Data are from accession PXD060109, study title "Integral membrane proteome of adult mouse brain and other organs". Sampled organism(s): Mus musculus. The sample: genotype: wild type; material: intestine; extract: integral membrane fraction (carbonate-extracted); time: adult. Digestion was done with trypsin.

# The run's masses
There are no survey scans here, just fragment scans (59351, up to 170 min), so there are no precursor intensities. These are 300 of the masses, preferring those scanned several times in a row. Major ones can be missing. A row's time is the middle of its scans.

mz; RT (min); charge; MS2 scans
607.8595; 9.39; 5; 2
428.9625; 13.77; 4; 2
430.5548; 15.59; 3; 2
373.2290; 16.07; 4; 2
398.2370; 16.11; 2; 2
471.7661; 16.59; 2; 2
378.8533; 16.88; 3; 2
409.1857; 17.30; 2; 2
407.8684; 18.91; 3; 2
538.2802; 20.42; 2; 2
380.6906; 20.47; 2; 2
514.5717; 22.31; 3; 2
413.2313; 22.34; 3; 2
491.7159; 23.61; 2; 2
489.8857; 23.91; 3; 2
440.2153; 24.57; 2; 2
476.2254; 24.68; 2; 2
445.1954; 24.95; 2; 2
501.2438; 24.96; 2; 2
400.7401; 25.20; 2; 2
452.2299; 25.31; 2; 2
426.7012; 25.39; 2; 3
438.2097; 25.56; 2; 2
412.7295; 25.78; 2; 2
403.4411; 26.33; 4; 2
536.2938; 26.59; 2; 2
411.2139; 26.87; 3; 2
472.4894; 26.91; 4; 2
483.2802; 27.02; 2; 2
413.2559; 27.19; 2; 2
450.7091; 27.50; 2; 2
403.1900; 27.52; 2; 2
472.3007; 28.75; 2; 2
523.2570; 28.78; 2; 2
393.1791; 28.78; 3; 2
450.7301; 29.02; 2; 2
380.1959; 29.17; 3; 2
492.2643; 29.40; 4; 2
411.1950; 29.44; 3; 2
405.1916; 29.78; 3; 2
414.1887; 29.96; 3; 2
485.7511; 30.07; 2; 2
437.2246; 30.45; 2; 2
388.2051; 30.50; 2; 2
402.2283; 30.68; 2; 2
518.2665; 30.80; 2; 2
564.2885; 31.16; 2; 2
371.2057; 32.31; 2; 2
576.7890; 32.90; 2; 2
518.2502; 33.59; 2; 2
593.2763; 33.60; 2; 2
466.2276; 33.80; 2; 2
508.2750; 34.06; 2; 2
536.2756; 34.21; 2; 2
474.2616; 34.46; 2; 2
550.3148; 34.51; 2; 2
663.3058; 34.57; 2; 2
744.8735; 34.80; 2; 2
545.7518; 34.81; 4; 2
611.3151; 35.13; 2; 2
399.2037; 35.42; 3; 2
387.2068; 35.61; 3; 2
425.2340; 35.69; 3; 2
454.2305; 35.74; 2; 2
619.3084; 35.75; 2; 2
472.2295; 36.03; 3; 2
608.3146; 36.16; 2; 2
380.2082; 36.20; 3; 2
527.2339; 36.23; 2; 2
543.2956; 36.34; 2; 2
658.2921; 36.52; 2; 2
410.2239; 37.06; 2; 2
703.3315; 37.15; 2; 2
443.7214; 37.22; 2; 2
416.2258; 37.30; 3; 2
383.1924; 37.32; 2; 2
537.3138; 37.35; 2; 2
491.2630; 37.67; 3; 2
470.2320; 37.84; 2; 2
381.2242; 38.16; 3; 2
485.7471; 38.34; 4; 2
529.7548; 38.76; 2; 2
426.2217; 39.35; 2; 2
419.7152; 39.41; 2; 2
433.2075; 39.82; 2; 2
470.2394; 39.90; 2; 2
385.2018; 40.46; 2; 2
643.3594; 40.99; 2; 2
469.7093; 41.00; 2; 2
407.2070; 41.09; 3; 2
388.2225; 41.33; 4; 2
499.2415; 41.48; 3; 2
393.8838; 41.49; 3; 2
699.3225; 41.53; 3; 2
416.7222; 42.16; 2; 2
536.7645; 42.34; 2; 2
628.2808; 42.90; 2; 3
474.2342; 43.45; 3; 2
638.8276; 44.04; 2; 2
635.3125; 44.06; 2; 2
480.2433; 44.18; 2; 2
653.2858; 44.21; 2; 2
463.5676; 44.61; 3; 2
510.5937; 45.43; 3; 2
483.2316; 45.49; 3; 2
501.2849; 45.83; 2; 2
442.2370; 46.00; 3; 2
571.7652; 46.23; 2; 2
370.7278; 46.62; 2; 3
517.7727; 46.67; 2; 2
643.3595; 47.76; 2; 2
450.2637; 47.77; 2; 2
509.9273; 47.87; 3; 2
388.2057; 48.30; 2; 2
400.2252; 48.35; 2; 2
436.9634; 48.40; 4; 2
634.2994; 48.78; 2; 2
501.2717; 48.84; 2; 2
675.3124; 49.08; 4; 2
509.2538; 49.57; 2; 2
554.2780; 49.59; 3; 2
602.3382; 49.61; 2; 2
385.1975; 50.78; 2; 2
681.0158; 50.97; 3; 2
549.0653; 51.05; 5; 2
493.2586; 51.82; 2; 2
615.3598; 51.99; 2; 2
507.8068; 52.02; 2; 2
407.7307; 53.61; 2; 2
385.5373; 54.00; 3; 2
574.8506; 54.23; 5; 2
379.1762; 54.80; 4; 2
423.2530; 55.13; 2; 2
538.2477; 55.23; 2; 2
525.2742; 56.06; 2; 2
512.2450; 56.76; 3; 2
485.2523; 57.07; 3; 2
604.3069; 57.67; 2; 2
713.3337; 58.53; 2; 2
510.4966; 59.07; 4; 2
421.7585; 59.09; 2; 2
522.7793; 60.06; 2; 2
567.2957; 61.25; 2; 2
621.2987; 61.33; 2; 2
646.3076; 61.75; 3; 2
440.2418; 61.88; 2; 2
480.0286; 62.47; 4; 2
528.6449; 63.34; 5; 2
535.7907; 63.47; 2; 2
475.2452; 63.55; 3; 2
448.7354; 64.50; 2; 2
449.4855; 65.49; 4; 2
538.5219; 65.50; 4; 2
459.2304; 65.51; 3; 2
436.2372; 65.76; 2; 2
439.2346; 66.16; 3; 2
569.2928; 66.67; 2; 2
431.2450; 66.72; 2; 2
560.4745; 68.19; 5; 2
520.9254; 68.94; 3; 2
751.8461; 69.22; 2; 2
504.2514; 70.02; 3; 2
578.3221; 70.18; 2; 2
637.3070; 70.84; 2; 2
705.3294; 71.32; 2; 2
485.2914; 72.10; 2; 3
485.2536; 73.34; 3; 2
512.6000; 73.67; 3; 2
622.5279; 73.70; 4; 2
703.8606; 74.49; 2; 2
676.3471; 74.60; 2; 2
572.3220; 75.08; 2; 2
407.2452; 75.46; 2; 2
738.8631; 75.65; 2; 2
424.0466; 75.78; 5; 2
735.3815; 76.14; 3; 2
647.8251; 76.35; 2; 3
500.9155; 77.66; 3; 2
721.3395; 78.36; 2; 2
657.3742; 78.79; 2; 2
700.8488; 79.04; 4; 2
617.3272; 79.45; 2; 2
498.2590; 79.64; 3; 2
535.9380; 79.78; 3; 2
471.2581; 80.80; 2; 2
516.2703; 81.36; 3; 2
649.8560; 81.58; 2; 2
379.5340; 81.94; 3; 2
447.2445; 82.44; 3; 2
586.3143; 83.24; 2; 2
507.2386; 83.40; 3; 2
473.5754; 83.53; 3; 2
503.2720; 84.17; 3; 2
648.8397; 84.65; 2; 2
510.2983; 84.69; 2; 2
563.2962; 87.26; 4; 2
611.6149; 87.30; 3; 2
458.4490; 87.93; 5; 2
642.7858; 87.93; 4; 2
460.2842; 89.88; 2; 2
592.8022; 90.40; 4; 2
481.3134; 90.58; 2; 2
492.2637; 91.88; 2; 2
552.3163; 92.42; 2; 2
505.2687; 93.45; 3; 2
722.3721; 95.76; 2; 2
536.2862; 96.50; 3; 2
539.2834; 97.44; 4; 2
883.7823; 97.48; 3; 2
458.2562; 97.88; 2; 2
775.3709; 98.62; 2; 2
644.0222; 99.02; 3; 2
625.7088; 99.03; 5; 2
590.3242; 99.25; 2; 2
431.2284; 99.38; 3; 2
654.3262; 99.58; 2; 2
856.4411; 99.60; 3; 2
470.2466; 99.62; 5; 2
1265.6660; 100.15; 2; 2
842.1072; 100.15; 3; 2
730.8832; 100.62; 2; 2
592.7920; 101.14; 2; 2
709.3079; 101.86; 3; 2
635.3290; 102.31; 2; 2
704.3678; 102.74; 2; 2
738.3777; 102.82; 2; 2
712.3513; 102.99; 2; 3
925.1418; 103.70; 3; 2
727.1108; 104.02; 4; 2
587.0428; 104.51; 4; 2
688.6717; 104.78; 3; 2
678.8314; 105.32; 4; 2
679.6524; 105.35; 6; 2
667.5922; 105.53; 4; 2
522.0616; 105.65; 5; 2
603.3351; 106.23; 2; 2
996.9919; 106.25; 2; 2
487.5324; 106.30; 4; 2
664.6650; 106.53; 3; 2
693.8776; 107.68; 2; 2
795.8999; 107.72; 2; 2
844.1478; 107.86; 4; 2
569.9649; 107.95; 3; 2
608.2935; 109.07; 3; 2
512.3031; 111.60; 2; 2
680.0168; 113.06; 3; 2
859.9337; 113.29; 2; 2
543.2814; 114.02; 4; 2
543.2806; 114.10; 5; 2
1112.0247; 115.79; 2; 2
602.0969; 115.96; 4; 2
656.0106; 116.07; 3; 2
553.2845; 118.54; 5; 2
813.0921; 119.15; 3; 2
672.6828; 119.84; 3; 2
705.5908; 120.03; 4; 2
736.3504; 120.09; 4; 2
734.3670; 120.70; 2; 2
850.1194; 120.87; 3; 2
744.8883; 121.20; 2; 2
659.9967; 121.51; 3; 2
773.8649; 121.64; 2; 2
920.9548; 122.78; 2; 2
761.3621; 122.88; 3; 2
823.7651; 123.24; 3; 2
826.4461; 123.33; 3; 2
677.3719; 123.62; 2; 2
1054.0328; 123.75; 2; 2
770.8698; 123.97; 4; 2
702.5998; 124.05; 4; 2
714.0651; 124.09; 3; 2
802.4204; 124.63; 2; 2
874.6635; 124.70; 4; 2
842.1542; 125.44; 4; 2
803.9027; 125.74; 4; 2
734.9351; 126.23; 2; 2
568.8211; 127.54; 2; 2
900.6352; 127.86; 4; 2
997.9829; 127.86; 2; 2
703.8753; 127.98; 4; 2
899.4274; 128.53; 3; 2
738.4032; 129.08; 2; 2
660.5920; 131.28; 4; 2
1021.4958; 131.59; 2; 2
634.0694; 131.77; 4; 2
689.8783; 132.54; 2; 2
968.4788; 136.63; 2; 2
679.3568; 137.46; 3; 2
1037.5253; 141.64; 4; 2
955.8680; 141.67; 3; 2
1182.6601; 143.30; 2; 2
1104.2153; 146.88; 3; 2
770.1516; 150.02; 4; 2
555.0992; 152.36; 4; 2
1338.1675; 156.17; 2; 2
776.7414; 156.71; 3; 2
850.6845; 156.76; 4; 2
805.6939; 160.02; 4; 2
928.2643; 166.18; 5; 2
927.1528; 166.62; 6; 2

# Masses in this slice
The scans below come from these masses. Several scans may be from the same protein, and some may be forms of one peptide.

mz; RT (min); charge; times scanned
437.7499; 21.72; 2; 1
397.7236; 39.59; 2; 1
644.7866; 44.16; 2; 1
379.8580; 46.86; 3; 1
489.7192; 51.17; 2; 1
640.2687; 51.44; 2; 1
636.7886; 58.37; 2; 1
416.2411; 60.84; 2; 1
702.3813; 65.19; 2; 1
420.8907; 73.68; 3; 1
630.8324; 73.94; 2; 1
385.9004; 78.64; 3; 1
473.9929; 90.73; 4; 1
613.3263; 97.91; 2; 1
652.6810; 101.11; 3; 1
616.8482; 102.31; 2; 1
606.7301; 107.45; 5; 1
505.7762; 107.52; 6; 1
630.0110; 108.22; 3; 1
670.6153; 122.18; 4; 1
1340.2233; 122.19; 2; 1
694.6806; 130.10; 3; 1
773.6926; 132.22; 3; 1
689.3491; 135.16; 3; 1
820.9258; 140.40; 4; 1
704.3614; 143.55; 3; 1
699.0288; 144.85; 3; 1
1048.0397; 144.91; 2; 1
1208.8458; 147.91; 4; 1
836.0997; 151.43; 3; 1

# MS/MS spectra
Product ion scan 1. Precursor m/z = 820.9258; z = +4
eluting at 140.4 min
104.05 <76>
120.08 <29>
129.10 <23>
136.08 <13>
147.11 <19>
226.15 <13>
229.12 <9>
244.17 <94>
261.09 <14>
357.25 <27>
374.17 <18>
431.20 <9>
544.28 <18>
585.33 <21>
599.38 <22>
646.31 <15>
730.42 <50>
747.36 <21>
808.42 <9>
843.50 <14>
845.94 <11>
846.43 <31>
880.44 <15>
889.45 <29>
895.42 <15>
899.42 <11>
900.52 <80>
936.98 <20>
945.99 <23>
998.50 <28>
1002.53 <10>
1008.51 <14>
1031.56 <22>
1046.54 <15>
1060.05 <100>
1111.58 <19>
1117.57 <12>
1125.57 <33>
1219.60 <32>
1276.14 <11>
Candidate peptides:
* KLEVDGPC(cam)VIISNHQSILDMMGLMEILPK (0.99)
Protein: 1-acyl-sn-glycerol-3-phosphate acyltransferase beta (Agpat2, Q8K3K7)
Fragment ions:
- 104.05: imm. M
- 129.10: y1-H2O
- 147.11: y1
- 226.15: y2-H2O
- 229.12: int. EV
- 244.17: y2
- 261.09: int. ME
- 357.25: y3
- 374.17: int. LME
- 431.20: int. GLME
- 585.33: b5
- 599.38: y5
- 730.42: y6
- 843.50: y7
- 845.94: b15++
- 889.45: b16++
- 899.42: b8
- 900.52: y8
- 936.98: b17-H2O++
- 945.99: b17++
- 998.50: b9
- 1002.53: b18++
- 1031.56: y9
- 1060.05: b19++
- 1111.58: b10
- 1125.57: b20++
- 1219.60: b22++
- 1276.14: b23++

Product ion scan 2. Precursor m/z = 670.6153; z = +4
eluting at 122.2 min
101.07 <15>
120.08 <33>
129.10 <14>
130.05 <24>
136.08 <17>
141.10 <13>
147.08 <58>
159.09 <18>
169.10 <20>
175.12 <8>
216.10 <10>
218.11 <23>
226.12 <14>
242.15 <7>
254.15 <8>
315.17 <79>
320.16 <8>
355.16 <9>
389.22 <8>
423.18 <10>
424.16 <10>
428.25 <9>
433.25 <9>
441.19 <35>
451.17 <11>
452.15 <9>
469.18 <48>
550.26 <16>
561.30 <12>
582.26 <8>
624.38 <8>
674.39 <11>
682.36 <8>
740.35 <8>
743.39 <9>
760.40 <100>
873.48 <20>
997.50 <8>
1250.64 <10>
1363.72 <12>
Candidate peptides:
* ATFLQISQIPQENSAIKEPGVLPAQ (0.90)
Protein: 1-acyl-sn-glycerol-3-phosphate acyltransferase beta (Agpat2, Q8K3K7)
Fragment ions:
- 101.07: imm. Q
- 120.08: imm. F
- 130.05: y1-NH3
- 147.08: y1
- 218.11: y2
- 254.15: int. PGV
- 315.17: y3
- 320.16: b3
- 355.16: int. PQE
- 389.22: int. FLQ
- 428.25: y4
- 433.25: b4
- 561.30: b5
- 674.39: b6

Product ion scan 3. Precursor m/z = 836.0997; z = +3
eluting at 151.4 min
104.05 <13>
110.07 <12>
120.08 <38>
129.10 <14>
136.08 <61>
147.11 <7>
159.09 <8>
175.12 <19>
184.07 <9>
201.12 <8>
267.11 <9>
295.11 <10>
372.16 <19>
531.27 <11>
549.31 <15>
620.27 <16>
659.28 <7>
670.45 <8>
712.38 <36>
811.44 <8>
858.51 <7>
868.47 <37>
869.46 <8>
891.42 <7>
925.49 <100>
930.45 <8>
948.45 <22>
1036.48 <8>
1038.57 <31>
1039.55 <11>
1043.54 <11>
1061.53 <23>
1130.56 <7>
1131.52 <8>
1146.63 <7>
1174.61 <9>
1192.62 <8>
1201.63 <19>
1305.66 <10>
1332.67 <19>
Candidate peptides:
* ELM(ox)FTGPVGLIMYLGGVYFINR (0.99)
Protein: 1-acyl-sn-glycerol-3-phosphate acyltransferase beta (Agpat2, Q8K3K7)
Fragment ions:
- 104.05: imm. M
- 120.08: imm. F
- 136.08: imm. Y
- 175.12: y1
- 267.11: int. M(ox)F-CO
- 295.11: int. M(ox)F
- 372.16: b3-H2O
- 549.31: y4
- 620.27: b5-H2O
- 712.38: y5
- 811.44: y6
- 868.47: y7
- 891.42: b8
- 925.49: y8
- 930.45: b9-H2O
- 948.45: b9
- 1038.57: y9
- 1043.54: b10-H2O
- 1061.53: b10
- 1174.61: b11
- 1201.63: y10
- 1305.66: b12
- 1332.67: y11

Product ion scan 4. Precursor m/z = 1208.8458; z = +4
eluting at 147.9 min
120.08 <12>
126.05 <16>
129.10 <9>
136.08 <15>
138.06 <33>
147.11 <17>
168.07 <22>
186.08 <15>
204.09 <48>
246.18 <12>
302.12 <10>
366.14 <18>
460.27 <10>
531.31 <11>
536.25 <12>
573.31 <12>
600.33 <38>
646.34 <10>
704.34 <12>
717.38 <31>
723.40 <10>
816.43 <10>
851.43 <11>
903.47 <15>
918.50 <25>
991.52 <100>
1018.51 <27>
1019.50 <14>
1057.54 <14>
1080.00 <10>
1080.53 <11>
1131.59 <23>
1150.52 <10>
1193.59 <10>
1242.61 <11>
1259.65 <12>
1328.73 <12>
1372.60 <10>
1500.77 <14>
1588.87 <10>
Candidate peptides: unknown

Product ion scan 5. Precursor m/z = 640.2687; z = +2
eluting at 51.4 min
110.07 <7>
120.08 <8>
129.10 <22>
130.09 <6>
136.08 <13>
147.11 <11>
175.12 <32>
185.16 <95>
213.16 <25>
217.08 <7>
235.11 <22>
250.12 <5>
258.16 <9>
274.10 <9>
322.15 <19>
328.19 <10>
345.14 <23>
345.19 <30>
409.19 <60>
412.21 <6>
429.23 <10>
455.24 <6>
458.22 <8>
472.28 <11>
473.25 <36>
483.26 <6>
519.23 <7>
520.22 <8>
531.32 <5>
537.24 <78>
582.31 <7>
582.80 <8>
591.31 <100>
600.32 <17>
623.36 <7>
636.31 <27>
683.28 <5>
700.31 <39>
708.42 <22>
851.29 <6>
Candidate peptides:
* LVDTC(triox)YQSM(ox)R (0.90)
Protein: 1-acyl-sn-glycerol-3-phosphate acyltransferase beta (Agpat2, Q8K3K7)
Fragment ions:
- 136.08: imm. Y
- 175.12: y1
- 185.16: a2
- 213.16: b2
- 217.08: int. DT
- 258.16: y2-CH4SO
- 322.15: y2
- 328.19: b3
- 345.19: y3-CH4SO
- 409.19: y3
- 429.23: b4
- 473.25: y4-CH4SO
- 519.23: y4-H2O
- 520.22: y4-NH3
- 537.24: y4
- 636.31: y5-CH4SO
- 683.28: y5-NH3
- 700.31: y5
- 851.29: y6

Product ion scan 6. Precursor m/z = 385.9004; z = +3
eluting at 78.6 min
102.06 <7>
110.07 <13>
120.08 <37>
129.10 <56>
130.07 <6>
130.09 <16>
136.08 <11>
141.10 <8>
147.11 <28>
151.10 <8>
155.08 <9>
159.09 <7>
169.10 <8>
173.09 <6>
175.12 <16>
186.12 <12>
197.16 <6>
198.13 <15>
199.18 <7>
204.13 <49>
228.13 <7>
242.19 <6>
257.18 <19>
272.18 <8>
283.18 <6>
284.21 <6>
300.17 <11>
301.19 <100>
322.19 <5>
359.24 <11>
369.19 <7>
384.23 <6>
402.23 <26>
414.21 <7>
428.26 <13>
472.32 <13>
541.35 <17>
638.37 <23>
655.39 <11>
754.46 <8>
Candidate peptides:
* KLWLNVTPGK (0.99)
Protein: Unconventional myosin-VIIb (Myo7b, Q99MZ6)
Fragment ions:
- 129.10: y1-H2O
- 130.09: y1-NH3
- 147.11: y1
- 151.10: y3++
- 155.08: int. PG
- 159.09: imm. W
- 186.12: y2-H2O
- 204.13: y2
- 228.13: int. LN
- 242.19: b2
- 272.18: int. LW-CO
- 283.18: y3-H2O
- 300.17: int. LW
- 301.19: y3
- 384.23: y4-H2O
- 402.23: y4
- 414.21: int. WLN
- 428.26: b3
- 541.35: b4
- 638.37: b5-NH3
- 655.39: b5
- 754.46: b6

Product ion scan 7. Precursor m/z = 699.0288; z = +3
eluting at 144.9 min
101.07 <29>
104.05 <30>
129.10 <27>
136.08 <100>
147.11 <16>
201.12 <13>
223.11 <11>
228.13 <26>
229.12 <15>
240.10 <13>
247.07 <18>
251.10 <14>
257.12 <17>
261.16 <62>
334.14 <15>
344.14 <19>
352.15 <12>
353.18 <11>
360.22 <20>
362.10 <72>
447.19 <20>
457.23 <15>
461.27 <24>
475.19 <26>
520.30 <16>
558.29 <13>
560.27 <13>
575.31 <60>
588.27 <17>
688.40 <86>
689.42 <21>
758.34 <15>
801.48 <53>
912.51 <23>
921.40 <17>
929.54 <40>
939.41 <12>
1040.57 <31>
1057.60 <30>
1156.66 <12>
Candidate peptides:
* MDDLLTSYVQQLLNTVNK (0.99)
Protein: Unconventional myosin-VIIb (Myo7b, Q99MZ6)
Fragment ions:
- 101.07: imm. Q
- 104.05: imm. M
- 129.10: y1-H2O
- 136.08: imm. Y
- 147.11: y1
- 201.12: int. TV
- 223.11: int. SY-CO
- 228.13: int. VQ
- 229.12: int. DL
- 247.07: b2
- 251.10: int. SY
- 257.12: int. QQ
- 261.16: y2
- 334.14: int. TSY-H2O
- 344.14: int. DDL
- 352.15: int. TSY
- 360.22: y3
- 362.10: b3
- 447.19: a4
- 457.23: int. DDLL
- 461.27: y4
- 475.19: b4
- 520.30: y9-H2O++
- 558.29: y5-NH3
- 560.27: a5
- 575.31: y5
- 588.27: b5
- 688.40: y6
- 758.34: b7-H2O
- 801.48: y7
- 912.51: y8-NH3
- 921.40: b8-H2O
- 929.54: y8
- 939.41: b8
- 1040.57: y9-NH3
- 1057.60: y9
- 1156.66: y10

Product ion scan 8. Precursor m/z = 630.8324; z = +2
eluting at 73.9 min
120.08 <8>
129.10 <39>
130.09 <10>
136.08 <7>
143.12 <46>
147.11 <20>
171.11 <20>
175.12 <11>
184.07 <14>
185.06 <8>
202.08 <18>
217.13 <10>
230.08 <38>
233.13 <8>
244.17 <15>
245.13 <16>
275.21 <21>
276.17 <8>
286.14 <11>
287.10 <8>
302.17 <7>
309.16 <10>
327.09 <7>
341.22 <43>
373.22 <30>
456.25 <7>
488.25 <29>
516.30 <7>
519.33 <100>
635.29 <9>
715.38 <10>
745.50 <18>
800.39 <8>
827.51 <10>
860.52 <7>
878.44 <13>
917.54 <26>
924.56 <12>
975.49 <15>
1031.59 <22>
Candidate peptides:
* NDNGDLLPFKK (0.99)
Protein: 1-acyl-sn-glycerol-3-phosphate acyltransferase beta (Agpat2, Q8K3K7)
Fragment ions:
- 120.08: imm. F
- 129.10: y1-H2O
- 130.09: y1-NH3
- 147.11: y1
- 202.08: a2
- 217.13: int. PF-CO
- 230.08: b2
- 245.13: int. PF
- 275.21: y2
- 276.17: int. FK
- 287.10: int. DNG
- 327.09: b3-NH3
- 373.22: int. PFK
- 516.30: y9++
- 519.33: y4
- 745.50: y6
- 860.52: y7
- 917.54: y8
- 1031.59: y9
Apparently also in the isolation window: GLDPYNM(ox)LPPK (2+), giving b2 171.11, y2 244.17, b3 286.14, y3 341.22, y6 715.38, y7 878.44, y8 975.49

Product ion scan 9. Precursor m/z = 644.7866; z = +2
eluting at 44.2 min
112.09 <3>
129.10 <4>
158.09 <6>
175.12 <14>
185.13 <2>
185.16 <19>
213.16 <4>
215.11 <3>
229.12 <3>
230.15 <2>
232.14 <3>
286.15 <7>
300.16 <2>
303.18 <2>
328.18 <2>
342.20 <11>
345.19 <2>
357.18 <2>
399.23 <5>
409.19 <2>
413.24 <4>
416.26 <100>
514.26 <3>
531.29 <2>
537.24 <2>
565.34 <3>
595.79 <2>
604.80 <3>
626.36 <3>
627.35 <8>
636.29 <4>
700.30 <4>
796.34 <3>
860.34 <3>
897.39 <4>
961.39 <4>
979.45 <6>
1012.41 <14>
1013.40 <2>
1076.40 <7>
Compared with scan 5, this peptide measures about 9.04 Da heavier. Recurring here: scan 5's b2, b3, y1, y3, y4 and y5. Shifted by that mass: scan 5's y6 to 860.34.
Candidate peptides:
* LVDTC(cam)YQSM(ox)R (0.99)
Protein: 1-acyl-sn-glycerol-3-phosphate acyltransferase beta (Agpat2, Q8K3K7)
Fragment ions:
- 112.09: imm. R-NH3
- 158.09: y1-NH3
- 175.12: y1
- 185.16: a2
- 213.16: b2
- 328.18: b3
- 345.19: y3-CH4SO
- 409.19: y3
- 537.24: y4
- 700.30: y5
- 796.34: y6-CH4SO
- 860.34: y6
- 897.39: y7-CH4SO
- 961.39: y7
- 1012.41: y8-CH4SO
- 1076.40: y8

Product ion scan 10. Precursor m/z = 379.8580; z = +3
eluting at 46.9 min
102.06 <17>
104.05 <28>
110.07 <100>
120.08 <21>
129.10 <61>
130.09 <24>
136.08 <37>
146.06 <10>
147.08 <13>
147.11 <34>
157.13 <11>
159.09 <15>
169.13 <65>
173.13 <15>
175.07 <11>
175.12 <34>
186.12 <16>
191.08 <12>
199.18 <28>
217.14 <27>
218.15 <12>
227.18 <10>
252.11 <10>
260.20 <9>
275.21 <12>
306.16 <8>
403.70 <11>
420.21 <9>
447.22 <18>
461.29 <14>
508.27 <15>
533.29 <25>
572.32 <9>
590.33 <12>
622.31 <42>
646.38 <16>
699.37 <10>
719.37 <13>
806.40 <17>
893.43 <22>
Candidate peptides:
* LMSSEEWKK (0.99)
Protein: Unconventional myosin-VIIb (Myo7b, Q99MZ6)
Fragment ions:
- 102.06: imm. E
- 104.05: imm. M
- 129.10: y1-H2O
- 130.09: y1-NH3
- 147.11: y1
- 159.09: imm. W
- 217.14: a2
- 275.21: y2
- 403.70: y6++
- 447.22: y7++
- 461.29: y3
- 572.32: y4-H2O
- 590.33: y4
- 719.37: y5
- 806.40: y6
- 893.43: y7

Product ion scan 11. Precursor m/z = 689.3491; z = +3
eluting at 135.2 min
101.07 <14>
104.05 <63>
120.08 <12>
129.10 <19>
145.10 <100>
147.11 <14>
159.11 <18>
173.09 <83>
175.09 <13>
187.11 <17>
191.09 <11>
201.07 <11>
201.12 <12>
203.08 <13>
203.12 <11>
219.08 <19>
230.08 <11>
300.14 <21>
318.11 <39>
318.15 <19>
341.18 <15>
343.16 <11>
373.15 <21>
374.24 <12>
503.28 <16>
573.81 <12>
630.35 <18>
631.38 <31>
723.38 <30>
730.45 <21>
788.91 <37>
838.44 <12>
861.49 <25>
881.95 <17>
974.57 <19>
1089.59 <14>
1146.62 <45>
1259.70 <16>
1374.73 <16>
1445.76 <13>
Candidate peptides:
* TAMSVMADLGDLMVKENLK (0.99)
Protein: 1-acyl-sn-glycerol-3-phosphate acyltransferase beta (Agpat2, Q8K3K7)
Fragment ions:
- 104.05: imm. M
- 129.10: y1-H2O
- 145.10: a2
- 147.11: y1
- 159.11: int. SV-CO
- 173.09: b2
- 175.09: int. AM-CO
- 187.11: int. SV
- 191.09: int. MS-CO
- 201.07: int. MS-H2O
- 203.08: int. AM
- 219.08: int. MS
- 300.14: int. MSV-H2O
- 318.11: int. MAD
- 318.15: int. MSV
- 373.15: b4-H2O
- 374.24: y3
- 503.28: y4
- 573.81: y10++
- 630.35: y11++
- 631.38: y5
- 723.38: y13++
- 730.45: y6
- 788.91: y14++
- 838.44: y15++
- 861.49: y7
- 881.95: y16++
- 974.57: y8
- 1089.59: y9
- 1146.62: y10
- 1259.70: y11
- 1374.73: y12
- 1445.76: y13

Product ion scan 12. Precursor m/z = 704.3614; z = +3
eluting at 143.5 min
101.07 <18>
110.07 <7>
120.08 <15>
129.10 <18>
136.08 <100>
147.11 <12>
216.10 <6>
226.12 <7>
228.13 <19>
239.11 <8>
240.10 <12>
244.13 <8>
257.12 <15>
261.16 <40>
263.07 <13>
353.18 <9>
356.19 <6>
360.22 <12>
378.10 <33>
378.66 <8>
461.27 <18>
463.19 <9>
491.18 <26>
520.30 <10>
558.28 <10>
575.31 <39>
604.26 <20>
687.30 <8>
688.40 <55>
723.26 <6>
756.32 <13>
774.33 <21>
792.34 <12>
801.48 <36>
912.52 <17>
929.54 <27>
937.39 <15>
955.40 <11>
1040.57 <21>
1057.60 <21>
Compared with scan 7, the neutral mass is about 16.00 Da heavier. Recurring here: that scan's y2, y3, y4, y5, y6, y7, y8 and y9. Shifted by that mass: scan 7's b2 to 263.07, b3 to 378.10, b4 to 491.18, b5 to 604.26, b8 to 955.40.
Candidate peptides:
* M(ox)DDLLTSYVQQLLNTVNK (0.99)
Protein: Unconventional myosin-VIIb (Myo7b, Q99MZ6)
Fragment ions:
- 101.07: imm. Q
- 129.10: y1-H2O
- 136.08: imm. Y
- 147.11: y1
- 216.10: int. NT
- 228.13: int. VQ
- 244.13: y2-NH3
- 257.12: int. QQ
- 261.16: y2
- 263.07: b2
- 356.19: int. VQQ
- 360.22: y3
- 378.10: b3
- 461.27: y4
- 463.19: a4
- 491.18: b4
- 520.30: y9-H2O++
- 558.28: y5-NH3
- 575.31: y5
- 604.26: b5
- 687.30: b6-H2O
- 688.40: y6
- 774.33: b7-H2O
- 792.34: b7
- 801.48: y7
- 912.52: y8-NH3
- 929.54: y8
- 937.39: b8-H2O
- 955.40: b8
- 1040.57: y9-NH3
- 1057.60: y9

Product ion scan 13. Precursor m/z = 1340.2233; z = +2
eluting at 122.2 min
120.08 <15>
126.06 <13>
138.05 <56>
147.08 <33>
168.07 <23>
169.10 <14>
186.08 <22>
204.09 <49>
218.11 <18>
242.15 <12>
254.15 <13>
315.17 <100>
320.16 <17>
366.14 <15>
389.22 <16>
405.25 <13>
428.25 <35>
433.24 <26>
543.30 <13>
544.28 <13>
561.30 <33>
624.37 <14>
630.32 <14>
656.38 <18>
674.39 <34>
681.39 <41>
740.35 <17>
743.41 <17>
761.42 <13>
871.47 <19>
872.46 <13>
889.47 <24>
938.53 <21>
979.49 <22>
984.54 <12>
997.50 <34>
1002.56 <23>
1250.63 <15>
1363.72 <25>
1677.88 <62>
The same neutral mass as scan 2, at another charge and at about the same time. Shared peaks include scan 2's b3, b4, b5, b6, y1, y2, y3 and y4.
Candidate peptides:
* ATFLQISQIPQENSAIKEPGVLPAQ (0.99)
Protein: 1-acyl-sn-glycerol-3-phosphate acyltransferase beta (Agpat2, Q8K3K7)
Fragment ions:
- 120.08: imm. F
- 147.08: y1
- 169.10: int. PA
- 218.11: y2
- 242.15: int. LQ
- 254.15: int. PGV
- 315.17: y3
- 320.16: b3
- 389.22: int. FLQ
- 405.25: a4
- 428.25: y4
- 433.24: b4
- 543.30: b5-H2O
- 544.28: b5-NH3
- 561.30: b5
- 656.38: b6-H2O
- 674.39: b6
- 681.39: y7
- 743.41: b7-H2O
- 761.42: b7
- 871.47: b8-H2O
- 889.47: b8
- 938.53: y9
- 984.54: b9-H2O
- 1002.56: b9
- 1677.88: y16

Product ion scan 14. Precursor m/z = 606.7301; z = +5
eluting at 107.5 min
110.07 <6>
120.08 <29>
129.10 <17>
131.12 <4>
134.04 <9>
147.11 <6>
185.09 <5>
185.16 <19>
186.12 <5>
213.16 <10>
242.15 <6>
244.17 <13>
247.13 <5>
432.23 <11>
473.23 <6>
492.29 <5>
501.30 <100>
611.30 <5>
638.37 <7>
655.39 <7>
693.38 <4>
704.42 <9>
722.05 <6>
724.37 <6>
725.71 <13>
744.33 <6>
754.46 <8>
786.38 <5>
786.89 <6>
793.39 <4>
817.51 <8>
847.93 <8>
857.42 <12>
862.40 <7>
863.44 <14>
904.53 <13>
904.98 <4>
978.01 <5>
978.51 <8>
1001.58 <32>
Relative to scan 6, this peptide measures about 1873.93 Da heavier. Shared peaks include that scan's b5, b6 and y1.
Candidate peptides:
* KLWLNVTPGKDVNADTILHYHQELPK (0.60)
Protein: Unconventional myosin-VIIb (Myo7b, Q99MZ6), if the peptide is right
Fragment ions:
- 110.07: imm. H
- 129.10: y1-H2O
- 147.11: y1
- 244.17: y2
- 638.37: b5-NH3
- 655.39: b5
- 725.71: y19+++
- 754.46: b6

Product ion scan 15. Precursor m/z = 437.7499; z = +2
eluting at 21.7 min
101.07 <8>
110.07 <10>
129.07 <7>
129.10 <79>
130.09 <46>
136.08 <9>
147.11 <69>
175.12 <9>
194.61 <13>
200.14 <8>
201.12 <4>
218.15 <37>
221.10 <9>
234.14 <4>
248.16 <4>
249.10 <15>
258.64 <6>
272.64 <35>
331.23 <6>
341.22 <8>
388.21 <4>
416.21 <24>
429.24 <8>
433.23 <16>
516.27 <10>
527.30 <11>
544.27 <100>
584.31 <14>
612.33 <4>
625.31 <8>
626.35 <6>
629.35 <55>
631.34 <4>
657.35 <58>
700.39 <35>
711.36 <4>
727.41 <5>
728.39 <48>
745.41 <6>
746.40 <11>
Candidate peptides:
* RC(cam)VQIAK (0.98)
Protein: 1-acyl-sn-glycerol-3-phosphate acyltransferase beta (Agpat2, Q8K3K7)
Fragment ions:
- 101.07: imm. Q
- 129.10: y1-H2O
- 130.09: y1-NH3
- 147.11: y1
- 200.14: y2-H2O
- 201.12: y2-NH3
- 218.15: y2
- 272.64: b4++
- 331.23: y3
- 341.22: int. VQI
- 388.21: a3
- 416.21: b3
- 516.27: a4
- 544.27: b4
- 629.35: a5
- 657.35: b5
- 700.39: a6
- 711.36: b6-NH3
- 728.39: b6

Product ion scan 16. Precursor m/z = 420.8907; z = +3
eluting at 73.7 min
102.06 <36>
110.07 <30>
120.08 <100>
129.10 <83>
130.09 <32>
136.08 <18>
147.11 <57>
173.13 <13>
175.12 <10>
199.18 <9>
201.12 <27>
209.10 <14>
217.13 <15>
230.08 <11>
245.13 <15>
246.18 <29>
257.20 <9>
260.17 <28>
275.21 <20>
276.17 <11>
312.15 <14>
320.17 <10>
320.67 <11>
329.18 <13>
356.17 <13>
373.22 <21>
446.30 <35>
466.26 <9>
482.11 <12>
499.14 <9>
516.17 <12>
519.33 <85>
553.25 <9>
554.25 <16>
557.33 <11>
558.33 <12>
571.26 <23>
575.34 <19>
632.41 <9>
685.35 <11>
The same neutral mass as scan 8, at another charge and at about the same time. Recurring here: that scan's b2, y1, y2 and y4.
Candidate peptides:
* NDNGDLLPFKK (0.99)
Protein: 1-acyl-sn-glycerol-3-phosphate acyltransferase beta (Agpat2, Q8K3K7)
Fragment ions:
- 120.08: imm. F
- 129.10: y1-H2O
- 130.09: y1-NH3
- 147.11: y1
- 230.08: b2
- 257.20: y2-H2O
- 260.17: y4++
- 275.21: y2
- 373.22: int. PFK
- 499.14: b5-NH3
- 516.17: b5
- 519.33: y4
- 632.41: y5
Apparently also in the isolation window: FAHTNIESLVK (3+), giving y2 246.18, b3 356.17, y4 446.30, b5 571.26, y5 575.34

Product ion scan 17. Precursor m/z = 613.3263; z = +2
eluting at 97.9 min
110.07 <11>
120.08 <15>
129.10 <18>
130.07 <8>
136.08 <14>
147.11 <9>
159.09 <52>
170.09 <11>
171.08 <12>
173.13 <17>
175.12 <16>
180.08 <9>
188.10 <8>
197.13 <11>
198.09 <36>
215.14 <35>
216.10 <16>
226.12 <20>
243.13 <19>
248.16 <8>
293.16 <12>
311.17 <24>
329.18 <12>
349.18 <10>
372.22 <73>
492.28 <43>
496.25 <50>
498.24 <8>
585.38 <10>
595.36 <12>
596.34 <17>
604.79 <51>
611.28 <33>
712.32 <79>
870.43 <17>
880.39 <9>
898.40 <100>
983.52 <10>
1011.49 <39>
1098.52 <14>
Candidate peptides:
* ELLNTYPFTK (0.99)
Protein: Unconventional myosin-VIIb (Myo7b, Q99MZ6)
Fragment ions:
- 120.08: imm. F
- 129.10: y1-H2O
- 136.08: imm. Y
- 147.11: y1
- 215.14: a2
- 243.13: b2
- 248.16: y2
- 492.28: y4
- 870.43: y7
- 983.52: y8
Apparently also in the isolation window: QSIWTDFSSR (2+), giving y1 175.12, b2 216.10, b3 329.18, y3 349.18, y4 496.25, y5 611.28, y6 712.32, y7 898.40, y8 1011.49, y9 1098.52

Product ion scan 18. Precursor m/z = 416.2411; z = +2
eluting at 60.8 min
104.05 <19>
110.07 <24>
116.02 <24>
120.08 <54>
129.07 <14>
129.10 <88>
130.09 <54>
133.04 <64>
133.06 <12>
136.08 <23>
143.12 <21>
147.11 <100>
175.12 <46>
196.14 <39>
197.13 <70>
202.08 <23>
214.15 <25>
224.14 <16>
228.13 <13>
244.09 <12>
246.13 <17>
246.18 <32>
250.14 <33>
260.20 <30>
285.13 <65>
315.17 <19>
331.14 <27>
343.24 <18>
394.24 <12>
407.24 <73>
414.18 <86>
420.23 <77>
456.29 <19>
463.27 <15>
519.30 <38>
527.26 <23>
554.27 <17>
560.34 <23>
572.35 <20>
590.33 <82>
Candidate peptides:
* QLAVC(cam)LK (0.99)
Protein: C1GALT1-specific chaperone 1 (C1galt1c1, Q9JMG2)
Fragment ions:
- 129.10: y1-H2O
- 130.09: y1-NH3
- 133.04: imm. C(cam)
- 147.11: y1
- 214.15: a2
- 224.14: b2-H2O
- 260.20: y2
- 331.14: int. AVC(cam)
- 394.24: b4-H2O
- 407.24: p-H2O++
- 420.23: y3
- 519.30: y4
- 554.27: b5-H2O
- 590.33: y5

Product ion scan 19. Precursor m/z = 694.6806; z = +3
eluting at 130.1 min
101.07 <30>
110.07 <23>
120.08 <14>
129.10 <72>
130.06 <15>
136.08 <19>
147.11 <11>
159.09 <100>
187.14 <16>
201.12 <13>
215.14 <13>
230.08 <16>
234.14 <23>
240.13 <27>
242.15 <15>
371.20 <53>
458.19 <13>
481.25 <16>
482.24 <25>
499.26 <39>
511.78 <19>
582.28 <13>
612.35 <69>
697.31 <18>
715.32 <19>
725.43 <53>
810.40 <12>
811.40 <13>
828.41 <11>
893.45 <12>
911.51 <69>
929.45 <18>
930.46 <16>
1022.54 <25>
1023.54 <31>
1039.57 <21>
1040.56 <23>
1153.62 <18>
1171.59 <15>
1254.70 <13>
Candidate peptides:
* TAMSVMADLGDLM(ox)VKENLK (0.35)
* TAMSVM(ox)ADLGDLMVKENLK (0.15)
* TAM(ox)SVMADLGDLMVKENLK (0.10)
Protein: 1-acyl-sn-glycerol-3-phosphate acyltransferase beta (Agpat2, Q8K3K7), if the peptide is right
Fragment ions, taking the likeliest candidate:
- 129.10: y1-H2O
- 147.11: y1
Apparently also in the isolation window: EKDNIDITLQWLIQHSK (3+), giving y2 234.14, y3 371.20, y4 499.26, y5 612.35, b6 715.32, y6 725.43, b7 828.41, y7 911.51, y8 1039.57

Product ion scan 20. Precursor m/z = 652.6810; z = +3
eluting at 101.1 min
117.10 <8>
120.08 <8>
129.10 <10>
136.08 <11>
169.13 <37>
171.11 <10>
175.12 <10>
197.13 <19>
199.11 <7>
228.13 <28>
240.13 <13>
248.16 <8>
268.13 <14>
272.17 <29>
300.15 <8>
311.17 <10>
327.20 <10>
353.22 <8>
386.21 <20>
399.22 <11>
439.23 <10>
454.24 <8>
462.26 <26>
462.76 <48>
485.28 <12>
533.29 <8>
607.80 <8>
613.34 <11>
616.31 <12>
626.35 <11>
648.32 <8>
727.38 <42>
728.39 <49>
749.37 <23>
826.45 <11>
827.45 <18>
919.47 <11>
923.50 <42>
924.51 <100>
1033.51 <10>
Candidate peptides:
* VQVLDAVPTNGLTDADVTK (0.99)
Protein: 1-acyl-sn-glycerol-3-phosphate acyltransferase beta (Agpat2, Q8K3K7)
Fragment ions:
- 129.10: y1-H2O
- 228.13: b2
- 248.16: y2
- 300.15: int. LDA
- 327.20: b3
- 399.22: int. VLDA
- 462.26: y4
- 533.29: y5
- 607.80: y12-NH3++
- 616.31: y12++
- 626.35: b6
- 648.32: y6
- 749.37: y7
- 919.47: y9
- 1033.51: y10

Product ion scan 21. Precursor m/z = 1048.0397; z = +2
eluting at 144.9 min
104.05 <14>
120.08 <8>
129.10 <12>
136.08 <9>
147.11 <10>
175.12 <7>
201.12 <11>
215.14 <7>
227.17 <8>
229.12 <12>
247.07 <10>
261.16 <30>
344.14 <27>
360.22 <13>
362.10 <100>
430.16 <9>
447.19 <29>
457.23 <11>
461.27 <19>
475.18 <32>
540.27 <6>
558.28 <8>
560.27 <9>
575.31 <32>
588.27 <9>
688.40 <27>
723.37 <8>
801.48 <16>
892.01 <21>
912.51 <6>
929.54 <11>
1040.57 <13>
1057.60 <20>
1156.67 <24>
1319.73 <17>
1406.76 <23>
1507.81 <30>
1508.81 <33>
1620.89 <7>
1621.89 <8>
Same neutral mass as scan 7, at another charge and at about the same time. Recurring here: scan 7's y3, y4, y5, y6, y7, y8, y9 and y10.
Candidate peptides:
* MDDLLTSYVQQLLNTVNK (0.99)
Protein: Unconventional myosin-VIIb (Myo7b, Q99MZ6)
Fragment ions:
- 104.05: imm. M
- 129.10: y1-H2O
- 136.08: imm. Y
- 147.11: y1
- 201.12: int. TV
- 215.14: int. LT
- 227.17: int. LL
- 229.12: int. DL
- 247.07: b2
- 261.16: y2
- 344.14: int. DDL
- 360.22: y3
- 362.10: b3
- 447.19: a4
- 457.23: int. DDLL
- 461.27: y4
- 475.18: b4
- 558.28: y5-NH3
- 560.27: a5
- 575.31: y5
- 588.27: b5
- 688.40: y6
- 801.48: y7
- 912.51: y8-NH3
- 929.54: y8
- 1040.57: y9-NH3
- 1057.60: y9
- 1156.67: y10
- 1319.73: y11
- 1406.76: y12
- 1507.81: y13
- 1508.81: y13 13C
- 1620.89: y14
- 1621.89: y14 13C

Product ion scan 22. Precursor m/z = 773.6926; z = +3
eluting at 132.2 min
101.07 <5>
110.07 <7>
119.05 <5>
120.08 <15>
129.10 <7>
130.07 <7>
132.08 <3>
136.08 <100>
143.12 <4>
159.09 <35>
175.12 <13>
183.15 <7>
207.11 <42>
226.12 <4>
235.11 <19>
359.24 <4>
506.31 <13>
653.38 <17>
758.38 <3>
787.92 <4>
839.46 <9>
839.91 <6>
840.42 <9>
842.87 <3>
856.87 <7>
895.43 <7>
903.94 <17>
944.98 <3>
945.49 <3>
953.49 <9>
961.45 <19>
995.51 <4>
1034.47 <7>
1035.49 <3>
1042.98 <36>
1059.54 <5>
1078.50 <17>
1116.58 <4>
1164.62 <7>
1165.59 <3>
Candidate peptides:
* YAYDQYRDQYNWFFLAR (0.99)
Protein: C1GALT1-specific chaperone 1 (C1galt1c1, Q9JMG2)
Fragment ions:
- 101.07: imm. Q
- 120.08: imm. F
- 136.08: imm. Y
- 159.09: imm. W
- 175.12: y1
- 207.11: a2
- 235.11: b2
- 359.24: y3
- 506.31: y4
- 653.38: y5
- 758.38: y11++
- 839.46: y6
- 839.91: y12++
- 840.42: y12++ 13C
- 895.43: y13-NH3++
- 903.94: y13++
- 961.45: y14++
- 1034.47: y15-NH3++
- 1042.98: y15++
- 1078.50: y16++

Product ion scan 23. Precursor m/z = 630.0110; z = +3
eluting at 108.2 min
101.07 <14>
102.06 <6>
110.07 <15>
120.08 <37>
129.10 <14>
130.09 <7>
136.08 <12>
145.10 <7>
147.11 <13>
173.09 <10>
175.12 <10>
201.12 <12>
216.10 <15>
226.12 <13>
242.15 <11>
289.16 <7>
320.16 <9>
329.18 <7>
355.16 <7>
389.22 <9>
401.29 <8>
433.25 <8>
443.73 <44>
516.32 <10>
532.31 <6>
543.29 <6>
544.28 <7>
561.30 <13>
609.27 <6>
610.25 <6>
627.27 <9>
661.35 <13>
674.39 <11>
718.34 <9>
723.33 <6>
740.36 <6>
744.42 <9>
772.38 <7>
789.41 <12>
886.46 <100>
Compared with scan 13, this peptide measures about 791.42 Da lighter. Shared peaks include scan 13's b3, b4, b5 and b6. Moved by the same mass: scan 13's y9 to 147.11 (y1 here), y16 to 886.46 (y8 here).
Candidate peptides:
* ATFLQISQIPQENSAIK (0.99)
Protein: 1-acyl-sn-glycerol-3-phosphate acyltransferase beta (Agpat2, Q8K3K7)
Fragment ions:
- 101.07: imm. Q
- 102.06: imm. E
- 120.08: imm. F
- 129.10: y1-H2O
- 130.09: y1-NH3
- 145.10: a2
- 147.11: y1
- 173.09: b2
- 201.12: y4-NH3++
- 216.10: int. SQ
- 226.12: int. PQ
- 242.15: int. LQ
- 320.16: b3
- 329.18: int. QIS
- 355.16: int. PQE
- 433.25: b4
- 443.73: y8++
- 532.31: y5
- 543.29: b5-H2O
- 544.28: b5-NH3
- 561.30: b5
- 627.27: int. PQENSA
- 661.35: y6
- 674.39: b6
- 772.38: y7-NH3
- 789.41: y7
- 886.46: y8

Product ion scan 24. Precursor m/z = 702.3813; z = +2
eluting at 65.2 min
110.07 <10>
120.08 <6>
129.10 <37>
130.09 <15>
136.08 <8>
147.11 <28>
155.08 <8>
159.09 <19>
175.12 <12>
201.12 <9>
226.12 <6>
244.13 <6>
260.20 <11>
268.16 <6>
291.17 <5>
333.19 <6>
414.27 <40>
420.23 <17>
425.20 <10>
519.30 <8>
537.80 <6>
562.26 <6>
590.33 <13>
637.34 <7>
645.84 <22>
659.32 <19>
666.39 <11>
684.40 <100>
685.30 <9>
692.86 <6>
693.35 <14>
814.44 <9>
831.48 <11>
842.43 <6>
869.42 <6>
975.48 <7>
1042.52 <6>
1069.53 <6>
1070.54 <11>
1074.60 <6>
Compared with scan 18, the neutral mass is about 572.28 Da heavier. Recurring here: that scan's y1, y2, y3, y4 and y5.
Candidate peptides:
* ISEDKQLAVC(cam)LK (0.99)
Protein: C1GALT1-specific chaperone 1 (C1galt1c1, Q9JMG2)
Fragment ions:
- 129.10: y1-H2O
- 130.09: y1-NH3
- 147.11: y1
- 201.12: b2
- 260.20: y2
- 420.23: y3
- 519.30: y4
- 537.80: y9++
- 590.33: y5
- 645.84: y11++
- 831.48: y7
- 1074.60: y9

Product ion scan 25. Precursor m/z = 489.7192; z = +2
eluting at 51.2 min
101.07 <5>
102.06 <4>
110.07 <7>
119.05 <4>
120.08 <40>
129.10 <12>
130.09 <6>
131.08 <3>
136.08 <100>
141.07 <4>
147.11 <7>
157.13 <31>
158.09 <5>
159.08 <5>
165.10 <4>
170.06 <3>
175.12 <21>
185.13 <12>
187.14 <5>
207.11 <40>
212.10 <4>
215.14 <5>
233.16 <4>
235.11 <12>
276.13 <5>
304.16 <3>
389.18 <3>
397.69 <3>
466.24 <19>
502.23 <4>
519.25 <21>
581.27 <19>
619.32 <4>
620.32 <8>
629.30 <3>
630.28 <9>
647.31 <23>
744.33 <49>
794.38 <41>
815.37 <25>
Candidate peptides:
* YAYDQYR (0.99)
Protein: C1GALT1-specific chaperone 1 (C1galt1c1, Q9JMG2)
Fragment ions:
- 101.07: imm. Q
- 136.08: imm. Y
- 158.09: y1-NH3
- 175.12: y1
- 207.11: a2
- 235.11: b2
- 466.24: y3
- 581.27: y4
- 744.33: y5
- 815.37: y6

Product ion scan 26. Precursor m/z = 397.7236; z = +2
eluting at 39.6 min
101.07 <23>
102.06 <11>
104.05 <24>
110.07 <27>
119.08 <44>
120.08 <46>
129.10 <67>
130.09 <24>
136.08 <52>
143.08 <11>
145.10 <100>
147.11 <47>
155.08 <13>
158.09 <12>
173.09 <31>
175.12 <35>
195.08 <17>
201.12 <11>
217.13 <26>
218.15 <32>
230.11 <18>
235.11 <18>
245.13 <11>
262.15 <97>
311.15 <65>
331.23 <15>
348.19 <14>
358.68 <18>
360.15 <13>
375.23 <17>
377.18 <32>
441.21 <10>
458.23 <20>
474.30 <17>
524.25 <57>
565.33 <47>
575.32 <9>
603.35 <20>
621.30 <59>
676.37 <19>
Candidate peptides:
* TQSFIAK (0.99)
Protein: Xanthine dehydrogenase/oxidase (Xdh, Q00519)
Fragment ions:
- 101.07: imm. Q
- 120.08: imm. F
- 129.10: y1-H2O
- 130.09: y1-NH3
- 147.11: y1
- 201.12: y2-NH3
- 218.15: y2
- 230.11: b2
- 331.23: y3
- 348.19: int. SFI
- 565.33: y5
- 676.37: y6-NH3

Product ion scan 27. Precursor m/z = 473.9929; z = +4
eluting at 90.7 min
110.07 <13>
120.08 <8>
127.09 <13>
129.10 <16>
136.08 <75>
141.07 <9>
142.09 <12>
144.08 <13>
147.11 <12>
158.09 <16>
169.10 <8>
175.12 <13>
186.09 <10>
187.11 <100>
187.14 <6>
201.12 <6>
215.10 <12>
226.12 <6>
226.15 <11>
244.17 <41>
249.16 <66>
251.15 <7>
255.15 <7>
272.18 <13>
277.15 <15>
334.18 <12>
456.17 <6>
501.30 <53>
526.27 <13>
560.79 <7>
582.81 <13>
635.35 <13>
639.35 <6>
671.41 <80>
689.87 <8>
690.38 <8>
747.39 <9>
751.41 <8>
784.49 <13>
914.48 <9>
Candidate peptides:
* DVNADTILHYHQELPK (0.99)
Protein: Unconventional myosin-VIIb (Myo7b, Q99MZ6)
Fragment ions:
- 110.07: imm. H
- 129.10: y1-H2O
- 136.08: imm. Y
- 147.11: y1
- 158.09: int. NA-CO
- 186.09: int. NA
- 187.11: a2
- 215.10: b2
- 226.15: y2-H2O
- 244.17: y2
- 251.15: int. LH
- 526.27: y8++
- 582.81: y9++
- 639.35: y10++
- 689.87: y11++
- 690.38: y11++ 13C
- 747.39: y12++
- 751.41: y6
- 914.48: y7

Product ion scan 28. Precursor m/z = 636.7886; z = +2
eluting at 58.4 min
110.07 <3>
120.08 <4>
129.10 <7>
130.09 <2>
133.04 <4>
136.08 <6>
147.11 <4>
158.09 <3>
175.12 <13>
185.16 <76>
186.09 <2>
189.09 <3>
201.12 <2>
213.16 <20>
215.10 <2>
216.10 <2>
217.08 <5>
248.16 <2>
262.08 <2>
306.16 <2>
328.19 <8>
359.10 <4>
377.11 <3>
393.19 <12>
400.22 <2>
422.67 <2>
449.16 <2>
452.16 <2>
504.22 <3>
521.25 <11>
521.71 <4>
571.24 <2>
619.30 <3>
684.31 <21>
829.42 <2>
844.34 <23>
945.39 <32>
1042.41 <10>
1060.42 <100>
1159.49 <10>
Compared with scan 9, the neutral mass is about 16.00 Da lighter. The peaks in common include that scan's b2, b3 and y1. Moved by the same mass: that scan's y3 to 393.19, y4 to 521.25, y5 to 684.31, y6 to 844.34, y7 to 945.39.
Candidate peptides:
* LVDTC(cam)YQSMR (0.99)
Protein: 1-acyl-sn-glycerol-3-phosphate acyltransferase beta (Agpat2, Q8K3K7)
Fragment ions:
- 133.04: imm. C(cam)
- 136.08: imm. Y
- 158.09: y1-NH3
- 175.12: y1
- 185.16: a2
- 189.09: int. DT-CO
- 213.16: b2
- 215.10: int. VD
- 216.10: int. QS
- 217.08: int. DT
- 262.08: int. TC(cam)
- 306.16: y2
- 328.19: b3
- 359.10: int. DTC(cam)-H2O
- 377.11: int. DTC(cam)
- 393.19: y3
- 422.67: y6++
- 452.16: int. C(cam)YQ
- 504.22: y4-NH3
- 521.25: y4
- 521.71: y8-H2O++
- 571.24: y9-H2O++
- 684.31: y5
- 844.34: y6
- 945.39: y7
- 1042.41: y8-H2O
- 1060.42: y8
- 1159.49: y9

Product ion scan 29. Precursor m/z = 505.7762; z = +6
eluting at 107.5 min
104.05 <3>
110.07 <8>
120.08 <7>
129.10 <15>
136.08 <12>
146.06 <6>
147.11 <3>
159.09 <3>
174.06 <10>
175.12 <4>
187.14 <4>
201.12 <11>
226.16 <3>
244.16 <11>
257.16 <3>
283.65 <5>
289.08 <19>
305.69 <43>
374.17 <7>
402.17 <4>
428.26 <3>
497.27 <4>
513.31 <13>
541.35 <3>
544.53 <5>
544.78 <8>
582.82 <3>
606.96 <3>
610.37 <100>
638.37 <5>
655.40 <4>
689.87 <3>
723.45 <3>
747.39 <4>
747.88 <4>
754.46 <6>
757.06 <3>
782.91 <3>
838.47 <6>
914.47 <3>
Compared with scan 27, this peptide measures about 1136.67 Da heavier. The peaks in common include scan 27's y1, y2, y7, y9++, y11++ and y12++.
Candidate peptides:
* KLWLNVTPGKDVNADTILHYHQELPK (0.90)
Protein: Unconventional myosin-VIIb (Myo7b, Q99MZ6)
Fragment ions:
- 110.07: imm. H
- 129.10: y1-H2O
- 136.08: imm. Y
- 147.11: y1
- 159.09: imm. W
- 226.16: y2-H2O
- 244.16: y2
- 428.26: b3
- 497.27: int. PGKDV
- 541.35: b4
- 582.82: y9++
- 638.37: b5-NH3
- 655.40: b5
- 689.87: y11++
- 747.39: y12++
- 747.88: y12++ 13C
- 754.46: b6
- 782.91: y13++
- 838.47: b7-NH3
- 914.47: y7

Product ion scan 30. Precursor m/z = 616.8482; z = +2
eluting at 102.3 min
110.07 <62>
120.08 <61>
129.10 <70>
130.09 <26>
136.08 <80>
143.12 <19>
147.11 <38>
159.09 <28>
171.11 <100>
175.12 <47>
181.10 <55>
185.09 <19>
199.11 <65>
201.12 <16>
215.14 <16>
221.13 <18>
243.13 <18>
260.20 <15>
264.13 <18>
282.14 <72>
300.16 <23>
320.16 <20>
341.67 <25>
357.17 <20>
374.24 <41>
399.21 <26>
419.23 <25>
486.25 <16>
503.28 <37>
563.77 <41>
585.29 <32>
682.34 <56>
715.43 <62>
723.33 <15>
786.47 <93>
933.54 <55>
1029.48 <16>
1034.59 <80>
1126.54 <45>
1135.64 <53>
Candidate peptides:
* PTTFAVIENLK (0.99)
Protein: C1GALT1-specific chaperone 1 (C1galt1c1, Q9JMG2)
Fragment ions:
- 120.08: imm. F
- 129.10: y1-H2O
- 130.09: y1-NH3
- 147.11: y1
- 171.11: a2
- 181.10: b2-H2O
- 199.11: b2
- 215.14: int. IE-CO
- 243.13: int. IE
- 260.20: y2
- 282.14: b3-H2O
- 300.16: b3
- 320.16: int. TFA
- 374.24: y3
- 419.23: int. TFAV
- 486.25: y4-NH3
- 503.28: y4
- 715.43: y6
- 786.47: y7
- 933.54: y8
- 1034.59: y9
- 1135.64: y10

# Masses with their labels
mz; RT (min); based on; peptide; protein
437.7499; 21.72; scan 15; RC(cam)VQIAK; Agpat2
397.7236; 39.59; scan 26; TQSFIAK; Xdh
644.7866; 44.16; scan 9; LVDTC(cam)YQSM(ox)R; Agpat2
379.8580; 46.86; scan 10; LMSSEEWKK; Myo7b
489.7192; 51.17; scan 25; YAYDQYR; C1galt1c1
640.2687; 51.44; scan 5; LVDTC(triox)YQSM(ox)R; Agpat2
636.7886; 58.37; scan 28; LVDTC(cam)YQSMR; Agpat2
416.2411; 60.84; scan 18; QLAVC(cam)LK; C1galt1c1
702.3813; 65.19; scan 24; ISEDKQLAVC(cam)LK; C1galt1c1
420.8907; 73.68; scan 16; NDNGDLLPFKK; Agpat2
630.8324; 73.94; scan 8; NDNGDLLPFKK; Agpat2
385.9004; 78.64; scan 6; KLWLNVTPGK; Myo7b
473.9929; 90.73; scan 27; DVNADTILHYHQELPK; Myo7b
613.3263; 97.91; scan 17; ELLNTYPFTK; Myo7b
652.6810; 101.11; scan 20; VQVLDAVPTNGLTDADVTK; Agpat2
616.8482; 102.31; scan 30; PTTFAVIENLK; C1galt1c1
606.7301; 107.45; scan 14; KLWLNVTPGKDVNADTILHYHQELPK (uncertain); Myo7b, if the peptide is right
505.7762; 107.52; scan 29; KLWLNVTPGKDVNADTILHYHQELPK; Myo7b
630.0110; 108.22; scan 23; ATFLQISQIPQENSAIK; Agpat2
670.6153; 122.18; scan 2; ATFLQISQIPQENSAIKEPGVLPAQ; Agpat2
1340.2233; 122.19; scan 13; ATFLQISQIPQENSAIKEPGVLPAQ; Agpat2
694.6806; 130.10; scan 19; TAMSVMADLGDLM(ox)VKENLK (only a guess); Agpat2, if the peptide is right
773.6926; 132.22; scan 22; YAYDQYRDQYNWFFLAR; C1galt1c1
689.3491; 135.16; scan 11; TAMSVMADLGDLMVKENLK; Agpat2
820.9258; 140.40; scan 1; KLEVDGPC(cam)VIISNHQSILDMMGLMEILPK; Agpat2
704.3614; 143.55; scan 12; M(ox)DDLLTSYVQQLLNTVNK; Myo7b
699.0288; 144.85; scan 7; MDDLLTSYVQQLLNTVNK; Myo7b
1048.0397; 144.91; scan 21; MDDLLTSYVQQLLNTVNK; Myo7b
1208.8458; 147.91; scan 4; no label; -
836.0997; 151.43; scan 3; ELM(ox)FTGPVGLIMYLGGVYFINR; Agpat2

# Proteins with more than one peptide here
- Scans 1, 2, 3, 5, 8, 9, 11, 13, 15, 16, 20, 23 and 28: 9 peptides of 1-acyl-sn-glycerol-3-phosphate acyltransferase beta (Agpat2, Q8K3K7). These scans cover residues 85-120, 122-143, 148-166, 176-186 and 225-278 of its 278 residues. Scan 19 may belong here too.
- Scans 6, 7, 10, 12, 17, 21, 27 and 29: 6 peptides of Unconventional myosin-VIIb (Myo7b, Q99MZ6). These scans cover residues 1890-1915, 1965-1973, 2041-2050 and 2084-2101 of its 2113 residues. Scan 14 may belong here too.
- Scans 18, 22, 24, 25 and 30: 5 peptides of C1GALT1-specific chaperone 1 (C1galt1c1, Q9JMG2). These scans cover residues 126-153 and 215-226 of its 316 residues.